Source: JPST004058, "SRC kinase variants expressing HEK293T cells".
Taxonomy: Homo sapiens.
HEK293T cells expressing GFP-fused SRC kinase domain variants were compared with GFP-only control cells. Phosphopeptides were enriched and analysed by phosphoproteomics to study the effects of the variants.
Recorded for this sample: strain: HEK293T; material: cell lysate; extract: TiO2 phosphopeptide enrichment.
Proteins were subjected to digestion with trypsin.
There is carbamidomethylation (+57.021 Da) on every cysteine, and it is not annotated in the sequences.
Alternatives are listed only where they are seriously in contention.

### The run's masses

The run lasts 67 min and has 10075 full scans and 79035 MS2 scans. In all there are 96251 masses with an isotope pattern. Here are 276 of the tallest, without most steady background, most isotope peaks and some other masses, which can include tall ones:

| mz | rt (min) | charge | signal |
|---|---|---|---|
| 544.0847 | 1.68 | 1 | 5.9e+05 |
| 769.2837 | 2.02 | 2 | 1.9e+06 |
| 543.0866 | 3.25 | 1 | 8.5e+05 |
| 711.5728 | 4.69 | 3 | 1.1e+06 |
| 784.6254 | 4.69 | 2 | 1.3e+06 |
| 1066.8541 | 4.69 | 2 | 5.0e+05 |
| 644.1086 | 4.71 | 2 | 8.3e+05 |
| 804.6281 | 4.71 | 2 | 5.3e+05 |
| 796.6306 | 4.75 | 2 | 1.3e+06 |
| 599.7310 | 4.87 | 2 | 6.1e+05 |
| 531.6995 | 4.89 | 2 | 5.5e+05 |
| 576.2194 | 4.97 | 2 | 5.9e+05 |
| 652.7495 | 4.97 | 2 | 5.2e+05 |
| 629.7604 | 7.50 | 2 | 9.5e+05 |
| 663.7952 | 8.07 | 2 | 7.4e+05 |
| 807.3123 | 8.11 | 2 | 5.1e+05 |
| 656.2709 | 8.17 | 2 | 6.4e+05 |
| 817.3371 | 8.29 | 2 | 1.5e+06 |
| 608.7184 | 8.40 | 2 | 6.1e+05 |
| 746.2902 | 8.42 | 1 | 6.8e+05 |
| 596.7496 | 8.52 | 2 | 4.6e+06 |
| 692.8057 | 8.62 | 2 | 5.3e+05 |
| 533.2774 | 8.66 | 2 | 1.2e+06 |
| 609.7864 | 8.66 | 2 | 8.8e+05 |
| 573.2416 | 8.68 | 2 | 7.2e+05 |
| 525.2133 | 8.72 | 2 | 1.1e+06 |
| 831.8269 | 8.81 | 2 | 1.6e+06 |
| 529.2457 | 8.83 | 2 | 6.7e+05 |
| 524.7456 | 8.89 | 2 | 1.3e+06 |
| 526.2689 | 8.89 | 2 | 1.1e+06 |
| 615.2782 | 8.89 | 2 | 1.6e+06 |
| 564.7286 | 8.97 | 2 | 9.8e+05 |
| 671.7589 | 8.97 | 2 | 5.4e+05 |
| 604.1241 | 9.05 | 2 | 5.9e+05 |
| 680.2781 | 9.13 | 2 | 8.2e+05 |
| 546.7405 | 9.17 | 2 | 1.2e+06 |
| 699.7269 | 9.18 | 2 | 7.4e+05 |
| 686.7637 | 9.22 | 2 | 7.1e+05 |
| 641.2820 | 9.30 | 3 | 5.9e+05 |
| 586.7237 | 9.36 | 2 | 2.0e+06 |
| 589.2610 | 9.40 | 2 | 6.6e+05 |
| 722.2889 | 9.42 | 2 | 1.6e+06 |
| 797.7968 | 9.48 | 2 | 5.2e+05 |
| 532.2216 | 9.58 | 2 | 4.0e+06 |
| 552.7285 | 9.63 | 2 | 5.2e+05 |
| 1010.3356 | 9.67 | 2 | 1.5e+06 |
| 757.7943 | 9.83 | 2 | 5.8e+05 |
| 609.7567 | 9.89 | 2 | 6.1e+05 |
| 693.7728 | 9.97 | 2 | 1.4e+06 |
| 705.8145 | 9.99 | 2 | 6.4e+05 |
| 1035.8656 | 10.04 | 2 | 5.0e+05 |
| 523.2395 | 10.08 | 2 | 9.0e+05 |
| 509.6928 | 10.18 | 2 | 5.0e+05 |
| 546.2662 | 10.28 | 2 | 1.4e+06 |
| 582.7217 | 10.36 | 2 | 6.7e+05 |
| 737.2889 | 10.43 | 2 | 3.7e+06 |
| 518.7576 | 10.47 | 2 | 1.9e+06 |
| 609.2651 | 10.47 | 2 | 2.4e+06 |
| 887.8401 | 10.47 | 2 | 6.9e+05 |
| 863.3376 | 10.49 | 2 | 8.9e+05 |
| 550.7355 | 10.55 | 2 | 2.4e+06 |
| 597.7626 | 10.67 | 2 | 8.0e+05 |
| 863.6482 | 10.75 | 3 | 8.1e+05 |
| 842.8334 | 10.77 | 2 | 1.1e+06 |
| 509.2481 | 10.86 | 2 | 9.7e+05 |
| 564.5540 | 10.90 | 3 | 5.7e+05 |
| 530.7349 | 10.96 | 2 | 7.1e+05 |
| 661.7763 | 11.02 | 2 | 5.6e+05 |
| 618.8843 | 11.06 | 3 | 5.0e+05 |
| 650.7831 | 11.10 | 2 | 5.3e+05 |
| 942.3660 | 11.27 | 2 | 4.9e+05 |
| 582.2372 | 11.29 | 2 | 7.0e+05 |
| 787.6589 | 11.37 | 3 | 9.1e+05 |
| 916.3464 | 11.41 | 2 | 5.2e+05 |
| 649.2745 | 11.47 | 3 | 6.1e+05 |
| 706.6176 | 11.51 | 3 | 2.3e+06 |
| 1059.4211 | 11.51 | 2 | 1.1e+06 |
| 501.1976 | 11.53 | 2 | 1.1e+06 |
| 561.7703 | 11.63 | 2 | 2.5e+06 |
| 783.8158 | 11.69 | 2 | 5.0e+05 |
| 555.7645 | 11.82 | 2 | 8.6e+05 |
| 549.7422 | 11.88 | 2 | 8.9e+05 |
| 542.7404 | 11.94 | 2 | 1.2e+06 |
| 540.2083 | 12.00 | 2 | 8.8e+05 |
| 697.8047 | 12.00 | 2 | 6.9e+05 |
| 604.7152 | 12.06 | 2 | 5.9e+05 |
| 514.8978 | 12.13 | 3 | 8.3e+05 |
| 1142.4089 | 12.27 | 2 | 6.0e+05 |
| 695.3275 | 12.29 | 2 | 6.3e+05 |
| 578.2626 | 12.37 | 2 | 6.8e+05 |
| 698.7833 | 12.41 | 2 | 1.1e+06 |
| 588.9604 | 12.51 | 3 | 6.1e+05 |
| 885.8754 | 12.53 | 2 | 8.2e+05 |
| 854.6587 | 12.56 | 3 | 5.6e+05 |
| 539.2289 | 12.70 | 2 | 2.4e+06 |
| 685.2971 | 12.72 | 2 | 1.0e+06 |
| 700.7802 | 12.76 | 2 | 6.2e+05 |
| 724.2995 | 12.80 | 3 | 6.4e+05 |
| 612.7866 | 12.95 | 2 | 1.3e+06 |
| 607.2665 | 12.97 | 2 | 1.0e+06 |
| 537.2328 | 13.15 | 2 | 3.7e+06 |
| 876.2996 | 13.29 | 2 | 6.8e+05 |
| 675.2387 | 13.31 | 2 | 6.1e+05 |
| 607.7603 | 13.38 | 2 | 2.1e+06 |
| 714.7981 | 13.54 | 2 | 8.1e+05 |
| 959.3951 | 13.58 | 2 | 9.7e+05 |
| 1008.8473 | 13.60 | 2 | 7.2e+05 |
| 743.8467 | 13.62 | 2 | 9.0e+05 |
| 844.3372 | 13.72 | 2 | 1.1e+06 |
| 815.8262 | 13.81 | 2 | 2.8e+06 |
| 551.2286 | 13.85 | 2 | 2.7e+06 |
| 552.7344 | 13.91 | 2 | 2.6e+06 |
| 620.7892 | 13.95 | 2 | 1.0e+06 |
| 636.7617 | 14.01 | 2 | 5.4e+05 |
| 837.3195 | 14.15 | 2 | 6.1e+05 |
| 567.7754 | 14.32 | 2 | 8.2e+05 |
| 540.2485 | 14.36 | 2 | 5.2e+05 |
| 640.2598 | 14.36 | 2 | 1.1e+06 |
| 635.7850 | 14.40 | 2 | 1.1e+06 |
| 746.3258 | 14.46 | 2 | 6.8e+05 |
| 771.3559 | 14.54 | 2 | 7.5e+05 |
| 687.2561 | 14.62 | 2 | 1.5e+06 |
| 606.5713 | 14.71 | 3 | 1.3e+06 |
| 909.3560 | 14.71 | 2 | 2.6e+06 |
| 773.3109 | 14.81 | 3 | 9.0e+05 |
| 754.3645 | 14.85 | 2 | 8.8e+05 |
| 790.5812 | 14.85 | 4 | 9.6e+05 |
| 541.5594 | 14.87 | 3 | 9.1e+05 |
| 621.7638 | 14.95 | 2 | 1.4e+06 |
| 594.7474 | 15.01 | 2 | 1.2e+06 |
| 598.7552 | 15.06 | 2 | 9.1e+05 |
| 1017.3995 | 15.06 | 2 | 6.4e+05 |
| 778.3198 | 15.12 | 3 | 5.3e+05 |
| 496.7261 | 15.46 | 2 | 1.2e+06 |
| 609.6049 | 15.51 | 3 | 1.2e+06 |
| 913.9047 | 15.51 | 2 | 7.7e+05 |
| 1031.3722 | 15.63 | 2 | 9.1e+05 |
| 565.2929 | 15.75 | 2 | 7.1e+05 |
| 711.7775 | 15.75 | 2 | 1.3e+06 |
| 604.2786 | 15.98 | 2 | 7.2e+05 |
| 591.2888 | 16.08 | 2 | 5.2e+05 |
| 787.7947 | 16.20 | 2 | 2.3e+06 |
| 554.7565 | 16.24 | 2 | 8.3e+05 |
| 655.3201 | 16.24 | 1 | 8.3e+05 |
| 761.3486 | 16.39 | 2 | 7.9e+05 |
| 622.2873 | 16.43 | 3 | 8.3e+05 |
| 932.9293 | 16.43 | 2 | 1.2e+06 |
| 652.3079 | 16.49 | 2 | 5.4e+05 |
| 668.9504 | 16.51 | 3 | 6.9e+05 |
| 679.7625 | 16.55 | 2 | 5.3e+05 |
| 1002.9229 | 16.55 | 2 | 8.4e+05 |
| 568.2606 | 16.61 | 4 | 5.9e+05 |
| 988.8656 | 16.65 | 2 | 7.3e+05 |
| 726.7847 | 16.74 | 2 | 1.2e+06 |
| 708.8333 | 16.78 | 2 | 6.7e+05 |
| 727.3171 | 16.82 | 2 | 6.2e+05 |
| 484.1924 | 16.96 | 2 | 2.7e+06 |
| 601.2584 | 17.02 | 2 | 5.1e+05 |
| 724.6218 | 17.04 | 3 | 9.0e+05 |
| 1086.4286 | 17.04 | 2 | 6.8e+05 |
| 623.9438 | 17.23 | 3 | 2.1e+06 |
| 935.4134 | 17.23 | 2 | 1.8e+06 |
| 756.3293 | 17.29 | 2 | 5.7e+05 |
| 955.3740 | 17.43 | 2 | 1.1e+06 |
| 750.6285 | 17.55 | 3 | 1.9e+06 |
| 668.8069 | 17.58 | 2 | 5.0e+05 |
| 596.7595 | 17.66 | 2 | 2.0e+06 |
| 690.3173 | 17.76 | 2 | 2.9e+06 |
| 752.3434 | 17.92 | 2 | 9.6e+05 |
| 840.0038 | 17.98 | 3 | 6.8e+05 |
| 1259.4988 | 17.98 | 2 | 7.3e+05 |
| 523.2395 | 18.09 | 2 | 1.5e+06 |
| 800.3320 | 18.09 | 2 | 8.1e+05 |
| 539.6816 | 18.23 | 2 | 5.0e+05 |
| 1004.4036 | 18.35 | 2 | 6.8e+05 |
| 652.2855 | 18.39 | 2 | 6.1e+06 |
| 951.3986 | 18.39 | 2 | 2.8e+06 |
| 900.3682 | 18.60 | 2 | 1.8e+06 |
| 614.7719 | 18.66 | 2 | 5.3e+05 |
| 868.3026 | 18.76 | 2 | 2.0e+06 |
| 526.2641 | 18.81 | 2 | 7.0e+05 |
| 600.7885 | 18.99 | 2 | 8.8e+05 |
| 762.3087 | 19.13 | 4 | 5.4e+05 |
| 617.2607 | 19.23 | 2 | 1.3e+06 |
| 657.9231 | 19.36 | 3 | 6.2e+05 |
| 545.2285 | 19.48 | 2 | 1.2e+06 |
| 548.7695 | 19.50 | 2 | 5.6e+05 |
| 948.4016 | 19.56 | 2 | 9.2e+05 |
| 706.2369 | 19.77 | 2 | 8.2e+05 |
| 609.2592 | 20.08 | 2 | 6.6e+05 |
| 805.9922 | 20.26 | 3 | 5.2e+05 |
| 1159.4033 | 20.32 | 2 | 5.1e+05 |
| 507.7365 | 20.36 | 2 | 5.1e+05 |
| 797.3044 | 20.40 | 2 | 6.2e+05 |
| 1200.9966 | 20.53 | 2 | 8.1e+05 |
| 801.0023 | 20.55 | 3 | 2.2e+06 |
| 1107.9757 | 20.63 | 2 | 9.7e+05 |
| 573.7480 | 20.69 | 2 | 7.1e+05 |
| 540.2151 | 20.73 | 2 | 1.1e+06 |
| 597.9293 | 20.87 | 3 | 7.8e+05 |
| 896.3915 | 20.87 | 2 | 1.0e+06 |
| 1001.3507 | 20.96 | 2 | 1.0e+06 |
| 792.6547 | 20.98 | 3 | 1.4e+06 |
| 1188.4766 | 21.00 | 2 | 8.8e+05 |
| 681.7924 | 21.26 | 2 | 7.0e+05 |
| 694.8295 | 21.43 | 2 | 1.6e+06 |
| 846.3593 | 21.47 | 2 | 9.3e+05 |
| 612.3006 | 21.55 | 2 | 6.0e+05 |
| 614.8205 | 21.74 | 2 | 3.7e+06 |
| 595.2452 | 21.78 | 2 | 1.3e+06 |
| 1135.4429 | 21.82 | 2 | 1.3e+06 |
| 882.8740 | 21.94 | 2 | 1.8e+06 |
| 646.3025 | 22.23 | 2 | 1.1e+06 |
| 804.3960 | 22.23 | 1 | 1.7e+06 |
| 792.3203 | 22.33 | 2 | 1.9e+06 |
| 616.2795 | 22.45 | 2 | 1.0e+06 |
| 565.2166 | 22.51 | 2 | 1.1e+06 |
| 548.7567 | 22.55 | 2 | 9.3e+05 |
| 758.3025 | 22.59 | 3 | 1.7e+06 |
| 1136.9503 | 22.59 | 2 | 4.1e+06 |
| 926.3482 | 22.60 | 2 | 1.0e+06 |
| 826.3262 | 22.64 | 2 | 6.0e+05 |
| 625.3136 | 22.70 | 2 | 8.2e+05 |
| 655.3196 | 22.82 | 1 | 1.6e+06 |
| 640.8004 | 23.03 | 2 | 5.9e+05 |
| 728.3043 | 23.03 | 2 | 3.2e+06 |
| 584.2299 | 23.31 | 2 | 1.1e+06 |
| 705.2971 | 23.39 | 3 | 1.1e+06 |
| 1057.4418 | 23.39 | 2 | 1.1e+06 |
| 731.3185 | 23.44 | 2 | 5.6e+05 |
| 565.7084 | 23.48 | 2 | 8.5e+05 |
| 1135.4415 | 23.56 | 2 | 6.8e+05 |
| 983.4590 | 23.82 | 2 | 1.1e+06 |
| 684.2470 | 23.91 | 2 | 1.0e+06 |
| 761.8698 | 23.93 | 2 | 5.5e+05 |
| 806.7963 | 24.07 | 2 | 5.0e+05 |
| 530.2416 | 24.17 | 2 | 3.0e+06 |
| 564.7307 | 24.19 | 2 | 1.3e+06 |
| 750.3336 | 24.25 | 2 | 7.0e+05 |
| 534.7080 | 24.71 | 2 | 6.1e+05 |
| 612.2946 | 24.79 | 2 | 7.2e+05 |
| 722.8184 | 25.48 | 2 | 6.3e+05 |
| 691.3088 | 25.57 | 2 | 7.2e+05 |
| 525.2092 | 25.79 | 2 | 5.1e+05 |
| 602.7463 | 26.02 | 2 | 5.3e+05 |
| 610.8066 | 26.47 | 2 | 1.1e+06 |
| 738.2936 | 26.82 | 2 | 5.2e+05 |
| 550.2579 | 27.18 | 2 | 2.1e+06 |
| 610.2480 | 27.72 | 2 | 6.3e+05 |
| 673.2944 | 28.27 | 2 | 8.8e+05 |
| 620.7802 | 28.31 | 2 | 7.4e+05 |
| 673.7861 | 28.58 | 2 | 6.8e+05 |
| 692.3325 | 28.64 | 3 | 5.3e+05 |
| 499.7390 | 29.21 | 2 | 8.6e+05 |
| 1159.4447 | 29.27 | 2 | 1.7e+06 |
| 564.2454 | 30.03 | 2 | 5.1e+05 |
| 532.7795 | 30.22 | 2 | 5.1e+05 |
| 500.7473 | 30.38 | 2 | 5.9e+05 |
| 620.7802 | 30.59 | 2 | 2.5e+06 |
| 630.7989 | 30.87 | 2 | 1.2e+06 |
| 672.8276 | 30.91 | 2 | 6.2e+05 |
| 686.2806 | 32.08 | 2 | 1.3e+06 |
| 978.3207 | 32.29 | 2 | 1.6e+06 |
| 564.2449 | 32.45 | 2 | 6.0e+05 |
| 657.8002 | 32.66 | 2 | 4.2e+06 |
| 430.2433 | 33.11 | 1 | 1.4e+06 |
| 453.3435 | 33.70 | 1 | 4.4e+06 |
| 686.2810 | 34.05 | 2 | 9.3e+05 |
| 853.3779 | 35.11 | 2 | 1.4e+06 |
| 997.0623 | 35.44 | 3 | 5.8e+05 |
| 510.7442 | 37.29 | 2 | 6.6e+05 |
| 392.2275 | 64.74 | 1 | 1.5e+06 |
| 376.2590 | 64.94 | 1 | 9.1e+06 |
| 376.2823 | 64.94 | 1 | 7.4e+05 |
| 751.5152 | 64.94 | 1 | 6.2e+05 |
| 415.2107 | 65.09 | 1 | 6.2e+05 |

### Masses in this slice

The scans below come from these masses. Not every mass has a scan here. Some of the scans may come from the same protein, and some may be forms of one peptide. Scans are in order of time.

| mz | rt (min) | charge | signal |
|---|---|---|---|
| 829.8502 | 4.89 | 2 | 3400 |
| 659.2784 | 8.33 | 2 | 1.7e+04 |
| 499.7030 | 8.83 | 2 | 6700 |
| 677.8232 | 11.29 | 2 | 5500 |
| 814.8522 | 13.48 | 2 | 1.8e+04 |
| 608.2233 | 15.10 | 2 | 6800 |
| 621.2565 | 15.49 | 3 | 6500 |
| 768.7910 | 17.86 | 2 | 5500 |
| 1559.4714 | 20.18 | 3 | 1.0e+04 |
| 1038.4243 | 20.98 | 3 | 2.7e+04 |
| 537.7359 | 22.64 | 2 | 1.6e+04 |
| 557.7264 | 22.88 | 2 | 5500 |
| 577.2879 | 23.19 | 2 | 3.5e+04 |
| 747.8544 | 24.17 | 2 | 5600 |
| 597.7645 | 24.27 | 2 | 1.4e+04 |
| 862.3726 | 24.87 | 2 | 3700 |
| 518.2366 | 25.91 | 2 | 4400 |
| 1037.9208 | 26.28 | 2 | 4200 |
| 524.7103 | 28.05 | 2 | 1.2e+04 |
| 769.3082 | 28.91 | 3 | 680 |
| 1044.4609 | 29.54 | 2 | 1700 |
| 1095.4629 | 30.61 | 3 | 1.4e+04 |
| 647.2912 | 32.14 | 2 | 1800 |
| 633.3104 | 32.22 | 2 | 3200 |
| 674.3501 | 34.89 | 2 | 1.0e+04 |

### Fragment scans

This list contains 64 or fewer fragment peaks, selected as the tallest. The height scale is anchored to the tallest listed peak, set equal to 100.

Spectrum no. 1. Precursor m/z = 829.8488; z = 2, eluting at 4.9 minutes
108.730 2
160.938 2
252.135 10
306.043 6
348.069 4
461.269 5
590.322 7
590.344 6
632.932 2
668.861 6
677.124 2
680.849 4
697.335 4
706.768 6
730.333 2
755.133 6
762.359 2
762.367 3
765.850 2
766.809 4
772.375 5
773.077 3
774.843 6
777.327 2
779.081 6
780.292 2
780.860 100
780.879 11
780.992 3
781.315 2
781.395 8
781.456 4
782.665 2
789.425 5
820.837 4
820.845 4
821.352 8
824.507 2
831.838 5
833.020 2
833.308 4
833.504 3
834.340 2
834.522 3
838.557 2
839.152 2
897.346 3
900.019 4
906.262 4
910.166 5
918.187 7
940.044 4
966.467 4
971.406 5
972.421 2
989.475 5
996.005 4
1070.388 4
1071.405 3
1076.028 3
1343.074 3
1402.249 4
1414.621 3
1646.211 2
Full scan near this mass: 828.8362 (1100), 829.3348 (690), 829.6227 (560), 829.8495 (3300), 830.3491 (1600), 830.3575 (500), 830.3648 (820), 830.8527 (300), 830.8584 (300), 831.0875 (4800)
Rank 1: RVESEES(ph)GDEEGKK, 85%
Source protein: Protein phosphatase 1 regulatory subunit 7 (PPP1R7, Q15435)
Peak assignments: 461.269 y4, 730.333 b6, 762.359 y7, 780.860 p-H3PO4++, 820.845 p-H2O++, 971.406 b9-H3PO4

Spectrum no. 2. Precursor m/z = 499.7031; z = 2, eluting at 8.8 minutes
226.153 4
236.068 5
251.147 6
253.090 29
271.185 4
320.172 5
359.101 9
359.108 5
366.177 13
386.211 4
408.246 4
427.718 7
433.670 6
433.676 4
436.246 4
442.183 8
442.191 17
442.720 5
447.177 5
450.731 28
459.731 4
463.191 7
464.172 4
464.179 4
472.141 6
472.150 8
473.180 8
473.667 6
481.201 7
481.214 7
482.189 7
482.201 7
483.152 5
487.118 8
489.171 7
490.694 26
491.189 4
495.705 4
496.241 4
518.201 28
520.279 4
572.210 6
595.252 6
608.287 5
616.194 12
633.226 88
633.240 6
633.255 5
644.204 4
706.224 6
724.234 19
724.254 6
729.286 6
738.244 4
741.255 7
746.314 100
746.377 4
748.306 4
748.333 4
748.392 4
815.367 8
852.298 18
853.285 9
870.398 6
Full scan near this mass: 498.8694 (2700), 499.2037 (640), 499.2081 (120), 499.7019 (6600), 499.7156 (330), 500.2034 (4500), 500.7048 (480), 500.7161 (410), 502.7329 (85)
Rank 1: DHIDY(ph)QK, 99%
Source protein: E3 SUMO-protein ligase ZNF451 (ZNF451, Q9Y4E5)
Peak assignments: 253.090 b2, 366.177 b3, 433.676 y6-NH3++, 442.191 y6++, 463.191 b4-H2O, 472.150 internal IDY(ph), 481.201 b4, 490.694 p-H2O++, 491.189 p-NH3++, 518.201 y3, 616.194 y4-NH3, 633.226 y4, 706.224 b5-H2O, 724.234 b5, 729.286 y5-NH3, 746.314 y5, 852.298 b6

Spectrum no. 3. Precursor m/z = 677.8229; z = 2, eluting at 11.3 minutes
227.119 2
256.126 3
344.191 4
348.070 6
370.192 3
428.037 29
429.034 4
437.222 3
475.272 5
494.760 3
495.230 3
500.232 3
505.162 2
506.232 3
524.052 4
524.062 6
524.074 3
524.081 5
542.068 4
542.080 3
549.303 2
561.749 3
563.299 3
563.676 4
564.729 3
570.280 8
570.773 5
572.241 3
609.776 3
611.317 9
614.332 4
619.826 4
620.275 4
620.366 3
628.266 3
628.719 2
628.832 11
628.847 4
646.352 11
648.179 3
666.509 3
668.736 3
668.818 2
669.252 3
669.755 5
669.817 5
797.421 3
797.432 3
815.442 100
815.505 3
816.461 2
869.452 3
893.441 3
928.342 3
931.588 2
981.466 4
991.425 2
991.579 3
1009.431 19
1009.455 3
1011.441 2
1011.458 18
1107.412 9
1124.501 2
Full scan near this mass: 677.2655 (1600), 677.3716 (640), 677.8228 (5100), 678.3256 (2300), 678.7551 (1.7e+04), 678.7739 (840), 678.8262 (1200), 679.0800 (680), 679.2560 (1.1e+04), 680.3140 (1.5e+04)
Rank 1: TNKPST(ph)PTTATR, 50% / TNKPS(ph)TPTTATR, 35%
The peaks do not settle the modification site.
Source protein: Spastin (SPAST, Q9UBP0)
Peak assignments under the best match: 506.232 y9++, 549.303 y5, 570.280 y10++, 611.317 b6-H3PO4, 628.832 p-H3PO4++, 646.352 y6, 668.818 p-H2O++, 991.425 b9-NH3, 1011.458 y9

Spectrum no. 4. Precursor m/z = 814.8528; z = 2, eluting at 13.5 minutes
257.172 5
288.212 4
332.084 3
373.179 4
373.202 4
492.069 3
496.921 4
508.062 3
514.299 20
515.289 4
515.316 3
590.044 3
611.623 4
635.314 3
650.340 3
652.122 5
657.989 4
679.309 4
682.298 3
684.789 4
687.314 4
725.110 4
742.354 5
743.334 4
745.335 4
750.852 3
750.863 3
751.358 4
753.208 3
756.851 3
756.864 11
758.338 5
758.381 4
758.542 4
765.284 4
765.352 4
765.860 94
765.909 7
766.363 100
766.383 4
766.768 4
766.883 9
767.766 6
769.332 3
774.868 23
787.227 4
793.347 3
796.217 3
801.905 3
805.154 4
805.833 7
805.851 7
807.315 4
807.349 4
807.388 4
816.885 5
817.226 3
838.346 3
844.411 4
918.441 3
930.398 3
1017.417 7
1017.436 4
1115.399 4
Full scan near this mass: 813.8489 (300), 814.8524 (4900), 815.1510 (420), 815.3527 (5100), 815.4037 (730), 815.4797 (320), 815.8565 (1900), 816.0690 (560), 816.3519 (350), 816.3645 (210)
Rank 1: RTDANESSSS(ph)PEIR, 30% / RTDANES(ph)SSSPEIR, 15% / RTDANESS(ph)SSPEIR, 10% / RTDANESSS(ph)SPEIR, 5%
The peaks do not settle the modification site.
Source protein: Lethal(3)malignant brain tumor-like protein 3 (L3MBTL3, Q96JM7), if the peptide is right
Peak assignments under the best match: 373.179 b3, 514.299 y4, 687.314 b6, 765.860 p-H3PO4++, 766.363 p-H3PO4++ isotope, 805.851 p-H2O++, 838.346 y7-NH3, 844.411 y8-H3PO4, 930.398 b9-H2O, 1017.417 b10-H3PO4, 1115.399 b10

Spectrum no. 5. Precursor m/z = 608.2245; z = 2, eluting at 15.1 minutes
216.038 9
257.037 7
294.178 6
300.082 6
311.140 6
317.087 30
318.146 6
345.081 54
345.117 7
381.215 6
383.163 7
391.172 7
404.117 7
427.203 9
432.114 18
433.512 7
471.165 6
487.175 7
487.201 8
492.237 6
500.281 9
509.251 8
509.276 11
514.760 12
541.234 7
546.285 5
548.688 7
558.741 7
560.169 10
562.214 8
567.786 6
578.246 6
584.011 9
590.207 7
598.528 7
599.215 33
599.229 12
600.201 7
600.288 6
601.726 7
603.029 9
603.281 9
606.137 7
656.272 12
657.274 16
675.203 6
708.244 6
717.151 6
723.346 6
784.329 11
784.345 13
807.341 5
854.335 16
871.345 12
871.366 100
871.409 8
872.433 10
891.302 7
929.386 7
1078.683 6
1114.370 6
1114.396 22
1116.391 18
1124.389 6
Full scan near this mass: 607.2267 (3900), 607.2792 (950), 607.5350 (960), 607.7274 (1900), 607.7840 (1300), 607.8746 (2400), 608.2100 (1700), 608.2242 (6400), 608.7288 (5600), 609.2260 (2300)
Rank 1: TY(ph)SQDCSFK, 99%
Source protein: Protein polybromo-1 (PBRM1, Q86U86)
Peak assignments: 294.178 y2, 317.087 a2, 345.081 b2, 381.215 y3, 404.117 a3, 432.114 b3, 541.234 y4, 548.688 y8-H2O++, 560.169 b4, 599.215 p-H2O++, 656.272 y5, 675.203 b5, 784.329 y6, 854.335 y7-NH3, 871.366 y7, 1114.396 y8

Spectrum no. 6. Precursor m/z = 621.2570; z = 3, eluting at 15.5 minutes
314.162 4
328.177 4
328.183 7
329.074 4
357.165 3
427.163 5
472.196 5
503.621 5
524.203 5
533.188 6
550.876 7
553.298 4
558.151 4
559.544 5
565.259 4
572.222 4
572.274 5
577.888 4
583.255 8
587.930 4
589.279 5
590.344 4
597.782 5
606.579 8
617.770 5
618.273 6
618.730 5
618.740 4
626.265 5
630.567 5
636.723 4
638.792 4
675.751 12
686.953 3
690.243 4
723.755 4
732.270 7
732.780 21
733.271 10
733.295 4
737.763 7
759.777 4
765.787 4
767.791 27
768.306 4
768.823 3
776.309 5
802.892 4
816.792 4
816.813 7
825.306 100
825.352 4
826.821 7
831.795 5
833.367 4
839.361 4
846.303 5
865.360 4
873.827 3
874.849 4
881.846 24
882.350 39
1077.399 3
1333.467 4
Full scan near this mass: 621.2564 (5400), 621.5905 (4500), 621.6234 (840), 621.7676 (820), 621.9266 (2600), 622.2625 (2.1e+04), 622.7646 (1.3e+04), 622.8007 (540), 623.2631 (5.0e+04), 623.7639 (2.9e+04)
Rank 1: VLDANNCDY(ph)EQRER, 90%
Source protein: MAP/microtubule affinity-regulating kinase 3 (MARK3, P27448)
Peak assignments: 328.183 b3, 723.755 y10-NH3++, 732.270 y10++, 767.791 y11++, 816.792 y12-NH3++, 825.306 y12++, 881.846 y13++, 882.350 y13++ isotope

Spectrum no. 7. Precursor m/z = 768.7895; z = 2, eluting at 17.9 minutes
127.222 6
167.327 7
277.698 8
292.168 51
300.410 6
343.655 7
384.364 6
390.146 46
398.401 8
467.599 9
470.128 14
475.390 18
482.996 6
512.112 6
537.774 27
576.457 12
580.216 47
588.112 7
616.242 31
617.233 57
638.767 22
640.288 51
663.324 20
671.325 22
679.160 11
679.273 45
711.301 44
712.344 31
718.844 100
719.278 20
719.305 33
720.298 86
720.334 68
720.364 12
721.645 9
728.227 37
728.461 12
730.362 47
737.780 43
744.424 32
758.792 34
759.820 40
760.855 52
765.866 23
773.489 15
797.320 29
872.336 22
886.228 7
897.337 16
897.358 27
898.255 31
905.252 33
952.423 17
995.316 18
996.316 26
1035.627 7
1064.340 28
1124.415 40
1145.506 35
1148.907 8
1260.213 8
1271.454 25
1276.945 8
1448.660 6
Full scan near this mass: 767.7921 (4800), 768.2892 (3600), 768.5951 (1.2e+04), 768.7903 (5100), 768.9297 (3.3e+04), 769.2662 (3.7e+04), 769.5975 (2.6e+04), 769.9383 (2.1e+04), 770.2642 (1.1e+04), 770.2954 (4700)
Rank 1: SYYKPDS(ph)PEY(ph)K, 85%
Source protein: Protein polybromo-1 (PBRM1, Q86U86)
Peak assignments: 390.146 y2, 616.242 y4, 897.337 y7-H3PO4, 898.255 y6, 995.316 y7

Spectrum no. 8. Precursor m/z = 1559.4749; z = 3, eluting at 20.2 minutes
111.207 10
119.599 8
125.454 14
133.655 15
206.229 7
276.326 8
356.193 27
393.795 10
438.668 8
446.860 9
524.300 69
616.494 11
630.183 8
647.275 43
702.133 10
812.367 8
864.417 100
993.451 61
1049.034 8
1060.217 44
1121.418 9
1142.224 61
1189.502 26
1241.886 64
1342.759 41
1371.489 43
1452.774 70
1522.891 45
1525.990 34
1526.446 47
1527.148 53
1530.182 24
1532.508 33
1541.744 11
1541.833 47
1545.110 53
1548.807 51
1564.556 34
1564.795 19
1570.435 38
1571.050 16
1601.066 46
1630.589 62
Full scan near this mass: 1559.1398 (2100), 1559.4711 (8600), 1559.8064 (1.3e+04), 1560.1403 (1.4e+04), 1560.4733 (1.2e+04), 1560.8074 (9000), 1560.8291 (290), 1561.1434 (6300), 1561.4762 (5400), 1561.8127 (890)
Rank 1: unidentified

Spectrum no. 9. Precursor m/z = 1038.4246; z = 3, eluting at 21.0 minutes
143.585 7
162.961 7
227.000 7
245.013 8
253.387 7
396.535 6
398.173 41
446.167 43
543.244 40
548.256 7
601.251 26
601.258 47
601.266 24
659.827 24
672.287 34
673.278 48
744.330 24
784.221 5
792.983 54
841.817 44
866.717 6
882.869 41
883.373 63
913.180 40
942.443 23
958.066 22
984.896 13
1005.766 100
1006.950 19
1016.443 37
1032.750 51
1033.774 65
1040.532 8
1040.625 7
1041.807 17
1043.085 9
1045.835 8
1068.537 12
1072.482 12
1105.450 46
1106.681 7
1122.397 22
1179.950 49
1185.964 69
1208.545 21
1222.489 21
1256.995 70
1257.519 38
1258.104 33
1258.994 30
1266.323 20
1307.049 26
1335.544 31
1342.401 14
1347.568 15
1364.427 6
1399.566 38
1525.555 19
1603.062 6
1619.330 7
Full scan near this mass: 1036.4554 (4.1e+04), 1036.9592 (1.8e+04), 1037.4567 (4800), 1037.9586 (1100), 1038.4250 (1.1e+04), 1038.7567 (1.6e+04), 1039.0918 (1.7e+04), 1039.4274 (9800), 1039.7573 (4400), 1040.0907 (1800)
Rank 1: EDAEGVAAEEEQEGDS(ph)GEQETGATDARPR, 25% / EDAEGVAAEEEQEGDSGEQETGAT(ph)DARPR, 15% / EDAEGVAAEEEQEGDSGEQET(ph)GATDARPR, 15%
The peaks do not settle the modification site.
Source protein: DnaJ homolog subfamily C member 1 (DNAJC1, Q96KC8), if the peptide is right
Peak assignments under the best match: 601.251 b6, 672.287 b7, 1005.766 p-H3PO4+++, 1032.750 p-NH3+++, 1185.964 y21++, 1256.995 y23++, 1399.566 y26++

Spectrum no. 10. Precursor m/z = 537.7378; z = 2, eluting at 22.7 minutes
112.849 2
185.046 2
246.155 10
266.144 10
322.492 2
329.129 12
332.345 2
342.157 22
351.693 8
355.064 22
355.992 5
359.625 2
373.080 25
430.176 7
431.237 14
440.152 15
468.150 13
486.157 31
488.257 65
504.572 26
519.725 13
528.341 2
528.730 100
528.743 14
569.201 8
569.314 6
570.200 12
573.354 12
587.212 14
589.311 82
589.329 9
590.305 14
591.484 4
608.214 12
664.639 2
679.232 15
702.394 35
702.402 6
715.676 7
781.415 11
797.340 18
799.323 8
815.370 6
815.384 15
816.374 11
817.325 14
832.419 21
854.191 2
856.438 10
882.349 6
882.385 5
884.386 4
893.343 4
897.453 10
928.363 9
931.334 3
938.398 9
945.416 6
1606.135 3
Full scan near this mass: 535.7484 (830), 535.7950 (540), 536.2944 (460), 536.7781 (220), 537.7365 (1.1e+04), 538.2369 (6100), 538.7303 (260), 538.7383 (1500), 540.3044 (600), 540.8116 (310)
Rank 1: EY(ph)LTGFHK, 99%
Source protein: Nucleolar protein 12 (NOL12, Q9UGY1)
Peak assignments: 342.157 internal GFH, 355.064 b2-H2O, 373.080 b2, 431.237 y3, 468.150 b3-H2O, 488.257 y4, 528.730 p-H2O++, 569.201 b4-H2O, 587.212 b4, 589.311 y5, 702.394 y6, 928.363 b7, 945.416 y7

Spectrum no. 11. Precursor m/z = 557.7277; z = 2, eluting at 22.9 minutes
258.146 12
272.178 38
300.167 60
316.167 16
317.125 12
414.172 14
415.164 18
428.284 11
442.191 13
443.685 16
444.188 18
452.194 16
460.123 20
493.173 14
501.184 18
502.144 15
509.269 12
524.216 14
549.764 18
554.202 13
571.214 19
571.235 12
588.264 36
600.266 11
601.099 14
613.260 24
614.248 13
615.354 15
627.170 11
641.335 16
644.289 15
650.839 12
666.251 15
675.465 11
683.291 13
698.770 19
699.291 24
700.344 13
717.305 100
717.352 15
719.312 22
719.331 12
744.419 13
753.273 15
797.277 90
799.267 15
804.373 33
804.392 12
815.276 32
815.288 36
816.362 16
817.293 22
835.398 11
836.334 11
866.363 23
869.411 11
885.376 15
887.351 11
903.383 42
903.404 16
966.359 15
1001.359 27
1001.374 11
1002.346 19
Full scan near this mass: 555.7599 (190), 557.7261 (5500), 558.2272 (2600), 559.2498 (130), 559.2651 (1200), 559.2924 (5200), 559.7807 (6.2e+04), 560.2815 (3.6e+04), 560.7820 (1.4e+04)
Rank 1: LWEDS(ph)AGEK, 99%
Source protein: Protein polybromo-1 (PBRM1, Q86U86)
Peak assignments: 258.146 y2-H2O, 272.178 a2, 300.167 b2, 452.194 y8-H3PO4++, 501.184 y8++, 571.214 y5, 588.264 y6-H3PO4, 613.260 b5-H3PO4, 717.305 y7-H3PO4, 797.277 y7-H2O, 815.276 y7, 903.383 y8-H3PO4, 1001.359 y8

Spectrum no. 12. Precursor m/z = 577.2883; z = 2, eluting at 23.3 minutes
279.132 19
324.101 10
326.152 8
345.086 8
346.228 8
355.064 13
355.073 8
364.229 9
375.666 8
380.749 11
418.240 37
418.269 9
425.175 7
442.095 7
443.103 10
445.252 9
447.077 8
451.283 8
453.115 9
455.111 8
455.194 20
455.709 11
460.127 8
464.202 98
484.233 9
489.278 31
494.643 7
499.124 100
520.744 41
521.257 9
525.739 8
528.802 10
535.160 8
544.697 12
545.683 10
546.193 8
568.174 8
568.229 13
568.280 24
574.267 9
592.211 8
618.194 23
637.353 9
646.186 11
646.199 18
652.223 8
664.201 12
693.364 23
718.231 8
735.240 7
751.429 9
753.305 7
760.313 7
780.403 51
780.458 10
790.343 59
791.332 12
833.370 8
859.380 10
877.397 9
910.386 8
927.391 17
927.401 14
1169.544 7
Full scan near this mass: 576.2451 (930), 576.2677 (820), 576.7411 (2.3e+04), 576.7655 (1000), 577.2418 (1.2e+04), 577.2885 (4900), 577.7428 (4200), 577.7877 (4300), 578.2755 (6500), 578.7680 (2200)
Rank 1: LLHSEAY(ph)LK, 99%
Source protein: Protein polybromo-1 (PBRM1, Q86U86)
Peak assignments: 346.228 b3-H2O, 364.229 b3, 425.175 internal HSEA, 455.194 y7-H2O++, 464.202 y7++, 520.744 y8++, 568.280 p-H2O++, 574.267 y4, 790.343 y6, 910.386 y7-NH3, 927.401 y7

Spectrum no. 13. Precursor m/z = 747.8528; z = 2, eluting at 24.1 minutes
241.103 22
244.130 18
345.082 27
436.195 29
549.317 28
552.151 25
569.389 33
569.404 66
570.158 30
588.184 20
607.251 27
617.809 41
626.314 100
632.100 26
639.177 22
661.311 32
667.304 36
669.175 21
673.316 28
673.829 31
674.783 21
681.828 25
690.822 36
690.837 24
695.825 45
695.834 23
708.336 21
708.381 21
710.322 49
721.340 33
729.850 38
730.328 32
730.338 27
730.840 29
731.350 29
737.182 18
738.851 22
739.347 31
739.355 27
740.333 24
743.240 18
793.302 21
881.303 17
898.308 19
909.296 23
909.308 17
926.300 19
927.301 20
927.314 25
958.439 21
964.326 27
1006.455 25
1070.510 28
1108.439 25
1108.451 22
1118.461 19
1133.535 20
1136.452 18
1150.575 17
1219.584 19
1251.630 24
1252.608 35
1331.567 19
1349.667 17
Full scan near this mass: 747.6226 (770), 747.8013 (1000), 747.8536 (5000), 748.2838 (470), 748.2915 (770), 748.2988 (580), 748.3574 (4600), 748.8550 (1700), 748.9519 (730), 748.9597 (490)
Rank 1: NETY(ph)NSHPLLVK, 90%
Source protein: THO complex subunit 2 (THOC2, Q8NI27)
Peak assignments: 436.195 internal NSHP, 569.404 y5, 570.158 b4-H2O, 617.809 y10-NH3++, 626.314 y10++, 681.828 y11-H2O++, 690.837 y11++, 738.851 p-H2O++, 739.347 p-NH3++, 739.355 p-H2O++ isotope, 909.296 b7-NH3, 926.300 b7, 927.301 b7 isotope, 1108.451 a9, 1133.535 y9-NH3, 1136.452 b9, 1150.575 y9, 1251.630 y10, 1331.567 b11-NH3

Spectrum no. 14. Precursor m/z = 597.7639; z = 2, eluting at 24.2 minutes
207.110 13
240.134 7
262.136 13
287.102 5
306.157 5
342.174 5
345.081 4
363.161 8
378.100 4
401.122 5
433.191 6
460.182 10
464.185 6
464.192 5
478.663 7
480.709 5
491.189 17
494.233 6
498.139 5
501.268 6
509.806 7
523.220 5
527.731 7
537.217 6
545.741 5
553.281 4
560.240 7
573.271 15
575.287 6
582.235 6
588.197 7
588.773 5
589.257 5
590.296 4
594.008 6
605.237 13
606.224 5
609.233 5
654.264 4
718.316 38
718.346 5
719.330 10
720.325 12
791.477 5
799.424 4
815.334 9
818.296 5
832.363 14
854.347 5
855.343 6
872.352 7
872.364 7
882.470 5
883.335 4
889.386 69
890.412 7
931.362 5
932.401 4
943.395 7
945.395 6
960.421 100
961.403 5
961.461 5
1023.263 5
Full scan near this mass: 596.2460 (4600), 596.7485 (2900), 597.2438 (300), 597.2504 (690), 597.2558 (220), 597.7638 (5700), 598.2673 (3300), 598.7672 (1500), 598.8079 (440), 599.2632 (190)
Rank 1: SFAGNLNTY(ph)K, 99%
Source protein: ATP-dependent 6-phosphofructokinase, platelet type (PFKP, Q01813)
Peak assignments: 207.110 a2, 363.161 b4, 460.182 b5-NH3, 480.709 y8++, 491.189 y3, 545.741 y9-NH3++, 573.271 b6-NH3, 588.197 y4-NH3, 589.257 p-NH3++, 590.296 b6, 605.237 y4, 718.316 y5, 815.334 y6-NH3, 832.363 y6, 872.352 y7-NH3, 889.386 y7, 943.395 y8-NH3, 960.421 y8

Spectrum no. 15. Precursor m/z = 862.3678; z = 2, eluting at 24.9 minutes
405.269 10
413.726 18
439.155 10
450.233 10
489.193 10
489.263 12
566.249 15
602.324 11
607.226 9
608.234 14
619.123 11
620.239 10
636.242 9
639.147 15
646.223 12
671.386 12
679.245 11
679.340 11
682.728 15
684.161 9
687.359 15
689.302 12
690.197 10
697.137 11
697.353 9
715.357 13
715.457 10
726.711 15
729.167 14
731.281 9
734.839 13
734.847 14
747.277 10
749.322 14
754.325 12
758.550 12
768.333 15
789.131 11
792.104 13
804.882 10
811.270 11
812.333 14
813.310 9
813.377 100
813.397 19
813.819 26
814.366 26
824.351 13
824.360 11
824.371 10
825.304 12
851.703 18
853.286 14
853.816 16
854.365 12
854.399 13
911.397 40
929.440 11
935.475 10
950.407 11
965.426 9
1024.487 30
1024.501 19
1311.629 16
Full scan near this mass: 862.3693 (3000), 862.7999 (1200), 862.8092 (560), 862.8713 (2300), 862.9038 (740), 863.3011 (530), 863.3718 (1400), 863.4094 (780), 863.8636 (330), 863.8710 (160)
Rank 1: T(ph)GSSSSILSASSESSEK, 30% / TGSS(ph)SSILSASSESSEK, 25% / TGS(ph)SSSILSASSESSEK, 20% / TGSSS(ph)SILSASSESSEK, 5%
The peaks do not settle the modification site.
Source protein: Adenomatous polyposis coli protein (APC, P25054)
Peak assignments under the best match: 489.193 b6-H3PO4, 715.357 b8-H3PO4, 734.839 y15-NH3++, 813.377 p-H3PO4++, 824.360 y8, 911.397 y9, 1024.487 y10, 1311.629 y13

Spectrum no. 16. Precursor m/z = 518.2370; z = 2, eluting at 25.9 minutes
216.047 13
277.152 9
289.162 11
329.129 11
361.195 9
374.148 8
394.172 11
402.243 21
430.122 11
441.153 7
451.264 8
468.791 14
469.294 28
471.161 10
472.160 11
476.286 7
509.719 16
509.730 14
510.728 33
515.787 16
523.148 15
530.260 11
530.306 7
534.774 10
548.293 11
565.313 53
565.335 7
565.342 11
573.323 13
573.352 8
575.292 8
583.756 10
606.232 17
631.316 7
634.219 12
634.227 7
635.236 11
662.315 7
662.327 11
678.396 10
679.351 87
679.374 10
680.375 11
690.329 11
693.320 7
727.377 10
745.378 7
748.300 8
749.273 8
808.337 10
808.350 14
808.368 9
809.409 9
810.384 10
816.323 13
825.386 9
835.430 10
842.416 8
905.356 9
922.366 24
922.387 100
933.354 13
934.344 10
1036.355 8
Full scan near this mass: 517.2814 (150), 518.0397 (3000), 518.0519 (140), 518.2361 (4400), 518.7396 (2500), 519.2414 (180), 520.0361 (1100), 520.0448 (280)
Rank 1: IY(ph)NYLNR, 99%
Source protein: E3 SUMO-protein ligase ZNF451 (ZNF451, Q9Y4E5)
Peak assignments: 289.162 y2, 329.129 a2, 402.243 y3, 471.161 b3, 509.719 p-NH3++, 548.293 y4-NH3, 565.313 y4, 606.232 a4, 634.227 b4, 662.327 y5-NH3, 679.351 y5, 905.356 y6-NH3, 922.387 y6

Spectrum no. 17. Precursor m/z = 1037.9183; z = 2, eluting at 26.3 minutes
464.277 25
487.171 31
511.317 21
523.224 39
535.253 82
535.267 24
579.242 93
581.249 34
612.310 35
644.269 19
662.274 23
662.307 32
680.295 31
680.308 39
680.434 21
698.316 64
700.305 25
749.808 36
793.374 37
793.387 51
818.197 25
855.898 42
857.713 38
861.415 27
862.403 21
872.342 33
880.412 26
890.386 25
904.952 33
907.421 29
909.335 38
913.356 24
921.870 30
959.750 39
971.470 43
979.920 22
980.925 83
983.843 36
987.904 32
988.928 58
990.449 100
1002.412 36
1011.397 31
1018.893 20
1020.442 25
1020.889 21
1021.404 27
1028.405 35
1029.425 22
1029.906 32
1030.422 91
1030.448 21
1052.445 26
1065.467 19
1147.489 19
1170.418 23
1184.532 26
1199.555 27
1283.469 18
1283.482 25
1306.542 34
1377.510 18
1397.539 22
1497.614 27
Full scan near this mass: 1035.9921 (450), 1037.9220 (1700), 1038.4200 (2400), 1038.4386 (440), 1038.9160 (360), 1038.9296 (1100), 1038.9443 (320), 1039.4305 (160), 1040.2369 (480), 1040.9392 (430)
Rank 1: AYQDTTLNSS(ph)SEYCVEK, 40% / AYQDTTLNS(ph)SSEYCVEK, 30% / AYQDTTLNSSS(ph)EYCVEK, 15%
The peaks do not settle the modification site.
Source protein: Putative pre-mRNA-splicing factor ATP-dependent RNA helicase DHX32 (DHX32, Q7L7V1)
Peak assignments under the best match: 535.253 y4, 579.242 b5, 662.274 b6-H2O, 680.295 b6, 680.308 y5-H2O, 698.316 y5, 793.374 b7, 890.386 b8-NH3, 907.421 b8, 988.928 p-H3PO4++, 1002.412 y16++, 1029.425 p-NH3++, 1377.510 b12

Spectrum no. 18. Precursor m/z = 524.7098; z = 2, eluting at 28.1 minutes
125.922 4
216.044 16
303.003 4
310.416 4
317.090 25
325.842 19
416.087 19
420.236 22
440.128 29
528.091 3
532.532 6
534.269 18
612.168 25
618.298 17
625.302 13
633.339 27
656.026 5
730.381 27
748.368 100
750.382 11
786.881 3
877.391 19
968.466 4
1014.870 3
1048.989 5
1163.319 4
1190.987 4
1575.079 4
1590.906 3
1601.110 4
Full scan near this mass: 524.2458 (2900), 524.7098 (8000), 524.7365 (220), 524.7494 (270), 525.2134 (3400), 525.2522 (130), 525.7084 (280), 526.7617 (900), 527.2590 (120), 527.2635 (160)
Rank 1: GY(ph)DVDFPR, 90%
Source protein: Glutamine--fructose-6-phosphate aminotransferase [isomerizing] 1 (GFPT1, Q06210) (or a close relative)
Peak assignments: 216.044 imm Y(ph), 416.087 b3, 534.269 y4, 612.168 b5-H2O, 633.339 y5, 748.368 y6

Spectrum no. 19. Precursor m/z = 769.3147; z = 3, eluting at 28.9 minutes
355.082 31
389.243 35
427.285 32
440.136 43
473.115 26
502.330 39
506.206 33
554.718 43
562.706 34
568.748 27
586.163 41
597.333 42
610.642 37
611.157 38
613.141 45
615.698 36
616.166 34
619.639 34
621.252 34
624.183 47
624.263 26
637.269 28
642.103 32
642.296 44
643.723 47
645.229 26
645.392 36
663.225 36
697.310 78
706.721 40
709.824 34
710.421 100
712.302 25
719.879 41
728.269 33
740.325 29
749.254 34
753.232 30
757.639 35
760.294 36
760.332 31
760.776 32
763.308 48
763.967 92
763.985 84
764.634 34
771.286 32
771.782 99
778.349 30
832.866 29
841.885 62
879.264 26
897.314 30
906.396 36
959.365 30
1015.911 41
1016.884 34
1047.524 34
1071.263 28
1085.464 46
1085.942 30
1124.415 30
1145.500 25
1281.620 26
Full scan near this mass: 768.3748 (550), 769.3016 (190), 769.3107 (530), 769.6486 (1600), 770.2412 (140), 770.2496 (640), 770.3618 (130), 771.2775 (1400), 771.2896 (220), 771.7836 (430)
Rank 1: HY(ph)NEEGSQVY(ph)NDAHILEK, 90%
Source protein: Protein polybromo-1 (PBRM1, Q86U86)
Peak assignments: 389.243 y3, 440.136 b7-H2O++, 473.115 internal Y(ph)ND, 502.330 y4, 562.706 b9++, 624.183 b4, 710.421 y6, 740.325 y12-NH3++, 753.232 b5, 763.308 p-H2O+++, 832.866 y14-H2O++, 841.885 y14++, 879.264 b7-H2O, 906.396 y15++, 959.365 b15++, 1015.911 b16++, 1124.415 b9, 1281.620 y10

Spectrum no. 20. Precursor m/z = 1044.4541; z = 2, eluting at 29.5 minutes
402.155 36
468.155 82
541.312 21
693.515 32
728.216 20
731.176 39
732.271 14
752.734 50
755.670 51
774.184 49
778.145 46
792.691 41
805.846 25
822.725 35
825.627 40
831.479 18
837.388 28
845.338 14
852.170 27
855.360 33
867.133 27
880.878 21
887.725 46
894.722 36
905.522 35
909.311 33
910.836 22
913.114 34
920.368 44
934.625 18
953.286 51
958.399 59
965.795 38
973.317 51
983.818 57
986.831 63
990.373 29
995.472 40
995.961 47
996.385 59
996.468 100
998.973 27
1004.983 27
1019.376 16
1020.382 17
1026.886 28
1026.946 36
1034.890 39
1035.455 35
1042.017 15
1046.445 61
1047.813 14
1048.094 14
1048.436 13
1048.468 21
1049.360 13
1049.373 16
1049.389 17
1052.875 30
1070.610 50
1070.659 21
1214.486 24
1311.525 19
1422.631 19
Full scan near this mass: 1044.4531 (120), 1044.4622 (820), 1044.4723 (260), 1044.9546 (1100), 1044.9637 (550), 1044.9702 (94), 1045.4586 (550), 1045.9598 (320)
Rank 1: S(ph)GRSPTGNT(ph)PPVIDSVSEK, 25% / SGRS(ph)PTGNT(ph)PPVIDSVSEK, 20% / S(ph)GRS(ph)PTGNTPPVIDSVSEK, 10%
The peaks do not settle the modification site.
Source protein: Adenomatous polyposis coli protein (APC, P25054), if the peptide is right
Peak assignments under the best match: 468.155 b4, 920.368 b9-H3PO4, 995.472 p-H3PO4++, 1035.455 p-H2O++, 1311.525 b12, 1422.631 y13

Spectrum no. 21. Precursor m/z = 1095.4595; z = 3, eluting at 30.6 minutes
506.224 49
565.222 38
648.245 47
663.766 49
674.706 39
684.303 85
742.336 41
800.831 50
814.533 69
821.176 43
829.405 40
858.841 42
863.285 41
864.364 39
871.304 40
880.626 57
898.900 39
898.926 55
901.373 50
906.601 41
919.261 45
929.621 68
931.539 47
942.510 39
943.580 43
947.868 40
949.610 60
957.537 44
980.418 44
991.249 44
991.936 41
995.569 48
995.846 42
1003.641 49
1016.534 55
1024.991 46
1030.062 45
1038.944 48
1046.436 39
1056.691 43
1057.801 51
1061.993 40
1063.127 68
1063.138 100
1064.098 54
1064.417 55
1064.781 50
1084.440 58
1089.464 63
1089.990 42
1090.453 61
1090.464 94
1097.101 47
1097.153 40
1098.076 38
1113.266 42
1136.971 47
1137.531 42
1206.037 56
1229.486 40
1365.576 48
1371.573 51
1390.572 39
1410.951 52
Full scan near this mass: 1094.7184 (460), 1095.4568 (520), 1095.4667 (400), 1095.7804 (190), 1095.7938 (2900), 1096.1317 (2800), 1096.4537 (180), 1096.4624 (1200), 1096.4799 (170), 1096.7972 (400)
Rank 1: EGETQGVAFEHESPADFQNSQS(ph)PVQDQDK, 45% / NNGSQNSENENEPSARRSSGENVENNS(ph)QR, 10% / EGETQGVAFEHES(ph)PADFQNSQSPVQDQDK, 5% / EGETQGVAFEHESPADFQNS(ph)QSPVQDQDK, 5%
Source protein: RNA-binding protein 6 (RBM6, P78332), if the peptide is right
Peak assignments under the best match: 800.831 y13++, 829.405 y7, 980.418 b18++, 1089.464 p-H2O+++, 1390.572 b25++

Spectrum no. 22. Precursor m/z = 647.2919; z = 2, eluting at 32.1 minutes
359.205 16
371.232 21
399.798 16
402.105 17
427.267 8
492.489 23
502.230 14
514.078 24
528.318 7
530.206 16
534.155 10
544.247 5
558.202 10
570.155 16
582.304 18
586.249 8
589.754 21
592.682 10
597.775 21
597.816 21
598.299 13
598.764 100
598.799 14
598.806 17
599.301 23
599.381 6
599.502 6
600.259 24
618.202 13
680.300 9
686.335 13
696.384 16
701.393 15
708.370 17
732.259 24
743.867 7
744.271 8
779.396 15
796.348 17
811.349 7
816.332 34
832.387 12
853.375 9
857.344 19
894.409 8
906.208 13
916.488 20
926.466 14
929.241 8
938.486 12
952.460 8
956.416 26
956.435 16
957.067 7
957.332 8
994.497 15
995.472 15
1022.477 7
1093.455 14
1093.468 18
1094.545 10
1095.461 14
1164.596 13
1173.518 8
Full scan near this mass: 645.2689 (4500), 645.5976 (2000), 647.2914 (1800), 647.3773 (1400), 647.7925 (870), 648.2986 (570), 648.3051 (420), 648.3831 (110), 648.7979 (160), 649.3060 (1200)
Rank 1: SIS(ph)FTSESISR, 75% / S(ph)ISFTSESISR, 10%
The peaks do not settle the modification site.
Source protein: Protein Aster-C (GRAMD1C, Q8IYS0)
Peak assignments under the best match: 598.299 p-H3PO4++, 598.799 p-H3PO4++ isotope, 598.806 p-H3PO4++ isotope, 779.396 y7, 926.466 y8, 995.472 y9-H3PO4, 1093.455 y9

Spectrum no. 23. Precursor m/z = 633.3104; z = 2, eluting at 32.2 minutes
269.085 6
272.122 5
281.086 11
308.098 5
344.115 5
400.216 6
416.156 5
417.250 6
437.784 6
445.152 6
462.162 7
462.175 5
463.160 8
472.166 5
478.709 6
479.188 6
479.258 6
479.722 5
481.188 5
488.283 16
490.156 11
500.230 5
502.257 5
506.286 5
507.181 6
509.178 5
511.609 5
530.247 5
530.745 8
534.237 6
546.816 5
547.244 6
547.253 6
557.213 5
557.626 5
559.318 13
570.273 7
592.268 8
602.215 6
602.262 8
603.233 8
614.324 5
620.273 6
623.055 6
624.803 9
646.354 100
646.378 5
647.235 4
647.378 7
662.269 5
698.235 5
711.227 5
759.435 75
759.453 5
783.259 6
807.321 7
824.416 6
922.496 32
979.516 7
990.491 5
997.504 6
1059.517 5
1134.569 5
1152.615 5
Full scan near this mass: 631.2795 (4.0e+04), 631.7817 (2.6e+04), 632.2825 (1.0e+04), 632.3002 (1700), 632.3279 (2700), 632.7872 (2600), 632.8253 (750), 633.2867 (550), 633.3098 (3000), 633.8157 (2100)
Rank 1: DGNGYISAAELR, 99%
Source protein: Calmodulin-1 (CALM1, P0DP23)
Peak assignments: 269.085 b3-H2O, 272.122 internal AAE, 344.115 b4, 400.216 y3-NH3, 417.250 y3, 479.188 a5, 488.283 y4, 490.156 b5-NH3, 507.181 b5, 559.318 y5, 592.268 a6, 602.262 b6-H2O, 603.233 b6-NH3, 620.273 b6, 624.803 p-NH3++, 646.354 y6, 759.435 y7, 922.496 y8, 979.516 y9

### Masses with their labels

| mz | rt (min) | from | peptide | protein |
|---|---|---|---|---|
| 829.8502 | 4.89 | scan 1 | RVESEES(ph)GDEEGKK | PPP1R7 |
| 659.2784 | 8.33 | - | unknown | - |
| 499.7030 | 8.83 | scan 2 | DHIDY(ph)QK | ZNF451 |
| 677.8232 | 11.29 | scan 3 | TNKPST(ph)PTTATR (site uncertain) | SPAST |
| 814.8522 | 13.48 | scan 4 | RTDANESSSS(ph)PEIR (only a guess) | L3MBTL3, if the peptide is right |
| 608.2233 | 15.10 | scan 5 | TY(ph)SQDCSFK | PBRM1 |
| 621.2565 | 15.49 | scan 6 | VLDANNCDY(ph)EQRER | MARK3 |
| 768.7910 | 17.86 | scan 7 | SYYKPDS(ph)PEY(ph)K | PBRM1 |
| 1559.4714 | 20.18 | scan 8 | unknown | - |
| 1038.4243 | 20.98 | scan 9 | EDAEGVAAEEEQEGDS(ph)GEQETGATDARPR (only a guess) | DNAJC1, if the peptide is right |
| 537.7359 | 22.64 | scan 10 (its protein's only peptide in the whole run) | EY(ph)LTGFHK | NOL12 (rests on one peptide) |
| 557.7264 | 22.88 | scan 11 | LWEDS(ph)AGEK | PBRM1 |
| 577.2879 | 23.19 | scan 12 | LLHSEAY(ph)LK | PBRM1 |
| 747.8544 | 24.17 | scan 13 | NETY(ph)NSHPLLVK | THOC2 |
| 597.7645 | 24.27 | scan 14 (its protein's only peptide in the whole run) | SFAGNLNTY(ph)K | PFKP (rests on one peptide) |
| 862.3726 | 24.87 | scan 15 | T(ph)GSSSSILSASSESSEK (site uncertain) | APC |
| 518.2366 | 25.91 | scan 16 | IY(ph)NYLNR | ZNF451 |
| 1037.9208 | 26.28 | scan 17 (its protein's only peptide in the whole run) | AYQDTTLNSS(ph)SEYCVEK (site uncertain) | DHX32 (rests on one peptide) |
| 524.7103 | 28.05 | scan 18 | GY(ph)DVDFPR | GFPT1 (or a close relative) |
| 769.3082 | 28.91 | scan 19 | HY(ph)NEEGSQVY(ph)NDAHILEK | PBRM1 |
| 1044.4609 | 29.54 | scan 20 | S(ph)GRSPTGNT(ph)PPVIDSVSEK (only a guess) | APC, if the peptide is right |
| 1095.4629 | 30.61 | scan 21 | EGETQGVAFEHESPADFQNSQS(ph)PVQDQDK (only a guess) | RBM6, if the peptide is right |
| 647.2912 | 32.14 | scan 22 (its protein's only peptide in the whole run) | SIS(ph)FTSESISR (site uncertain) | GRAMD1C (rests on one peptide) |
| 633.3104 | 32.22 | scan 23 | DGNGYISAAELR | CALM1 |
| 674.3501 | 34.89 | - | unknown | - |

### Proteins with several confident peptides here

- Scans 2 and 16: 2 peptides of E3 SUMO-protein ligase ZNF451 (ZNF451, Q9Y4E5). These scans cover residues 69-75 and 931-937 of its 1061 residues.
- Scans 5, 7, 11, 12 and 19: 5 peptides of Protein polybromo-1 (PBRM1, Q86U86). These scans cover residues 125-135, 599-616, 946-954, 983-991 and 1604-1612 of its 1689 residues.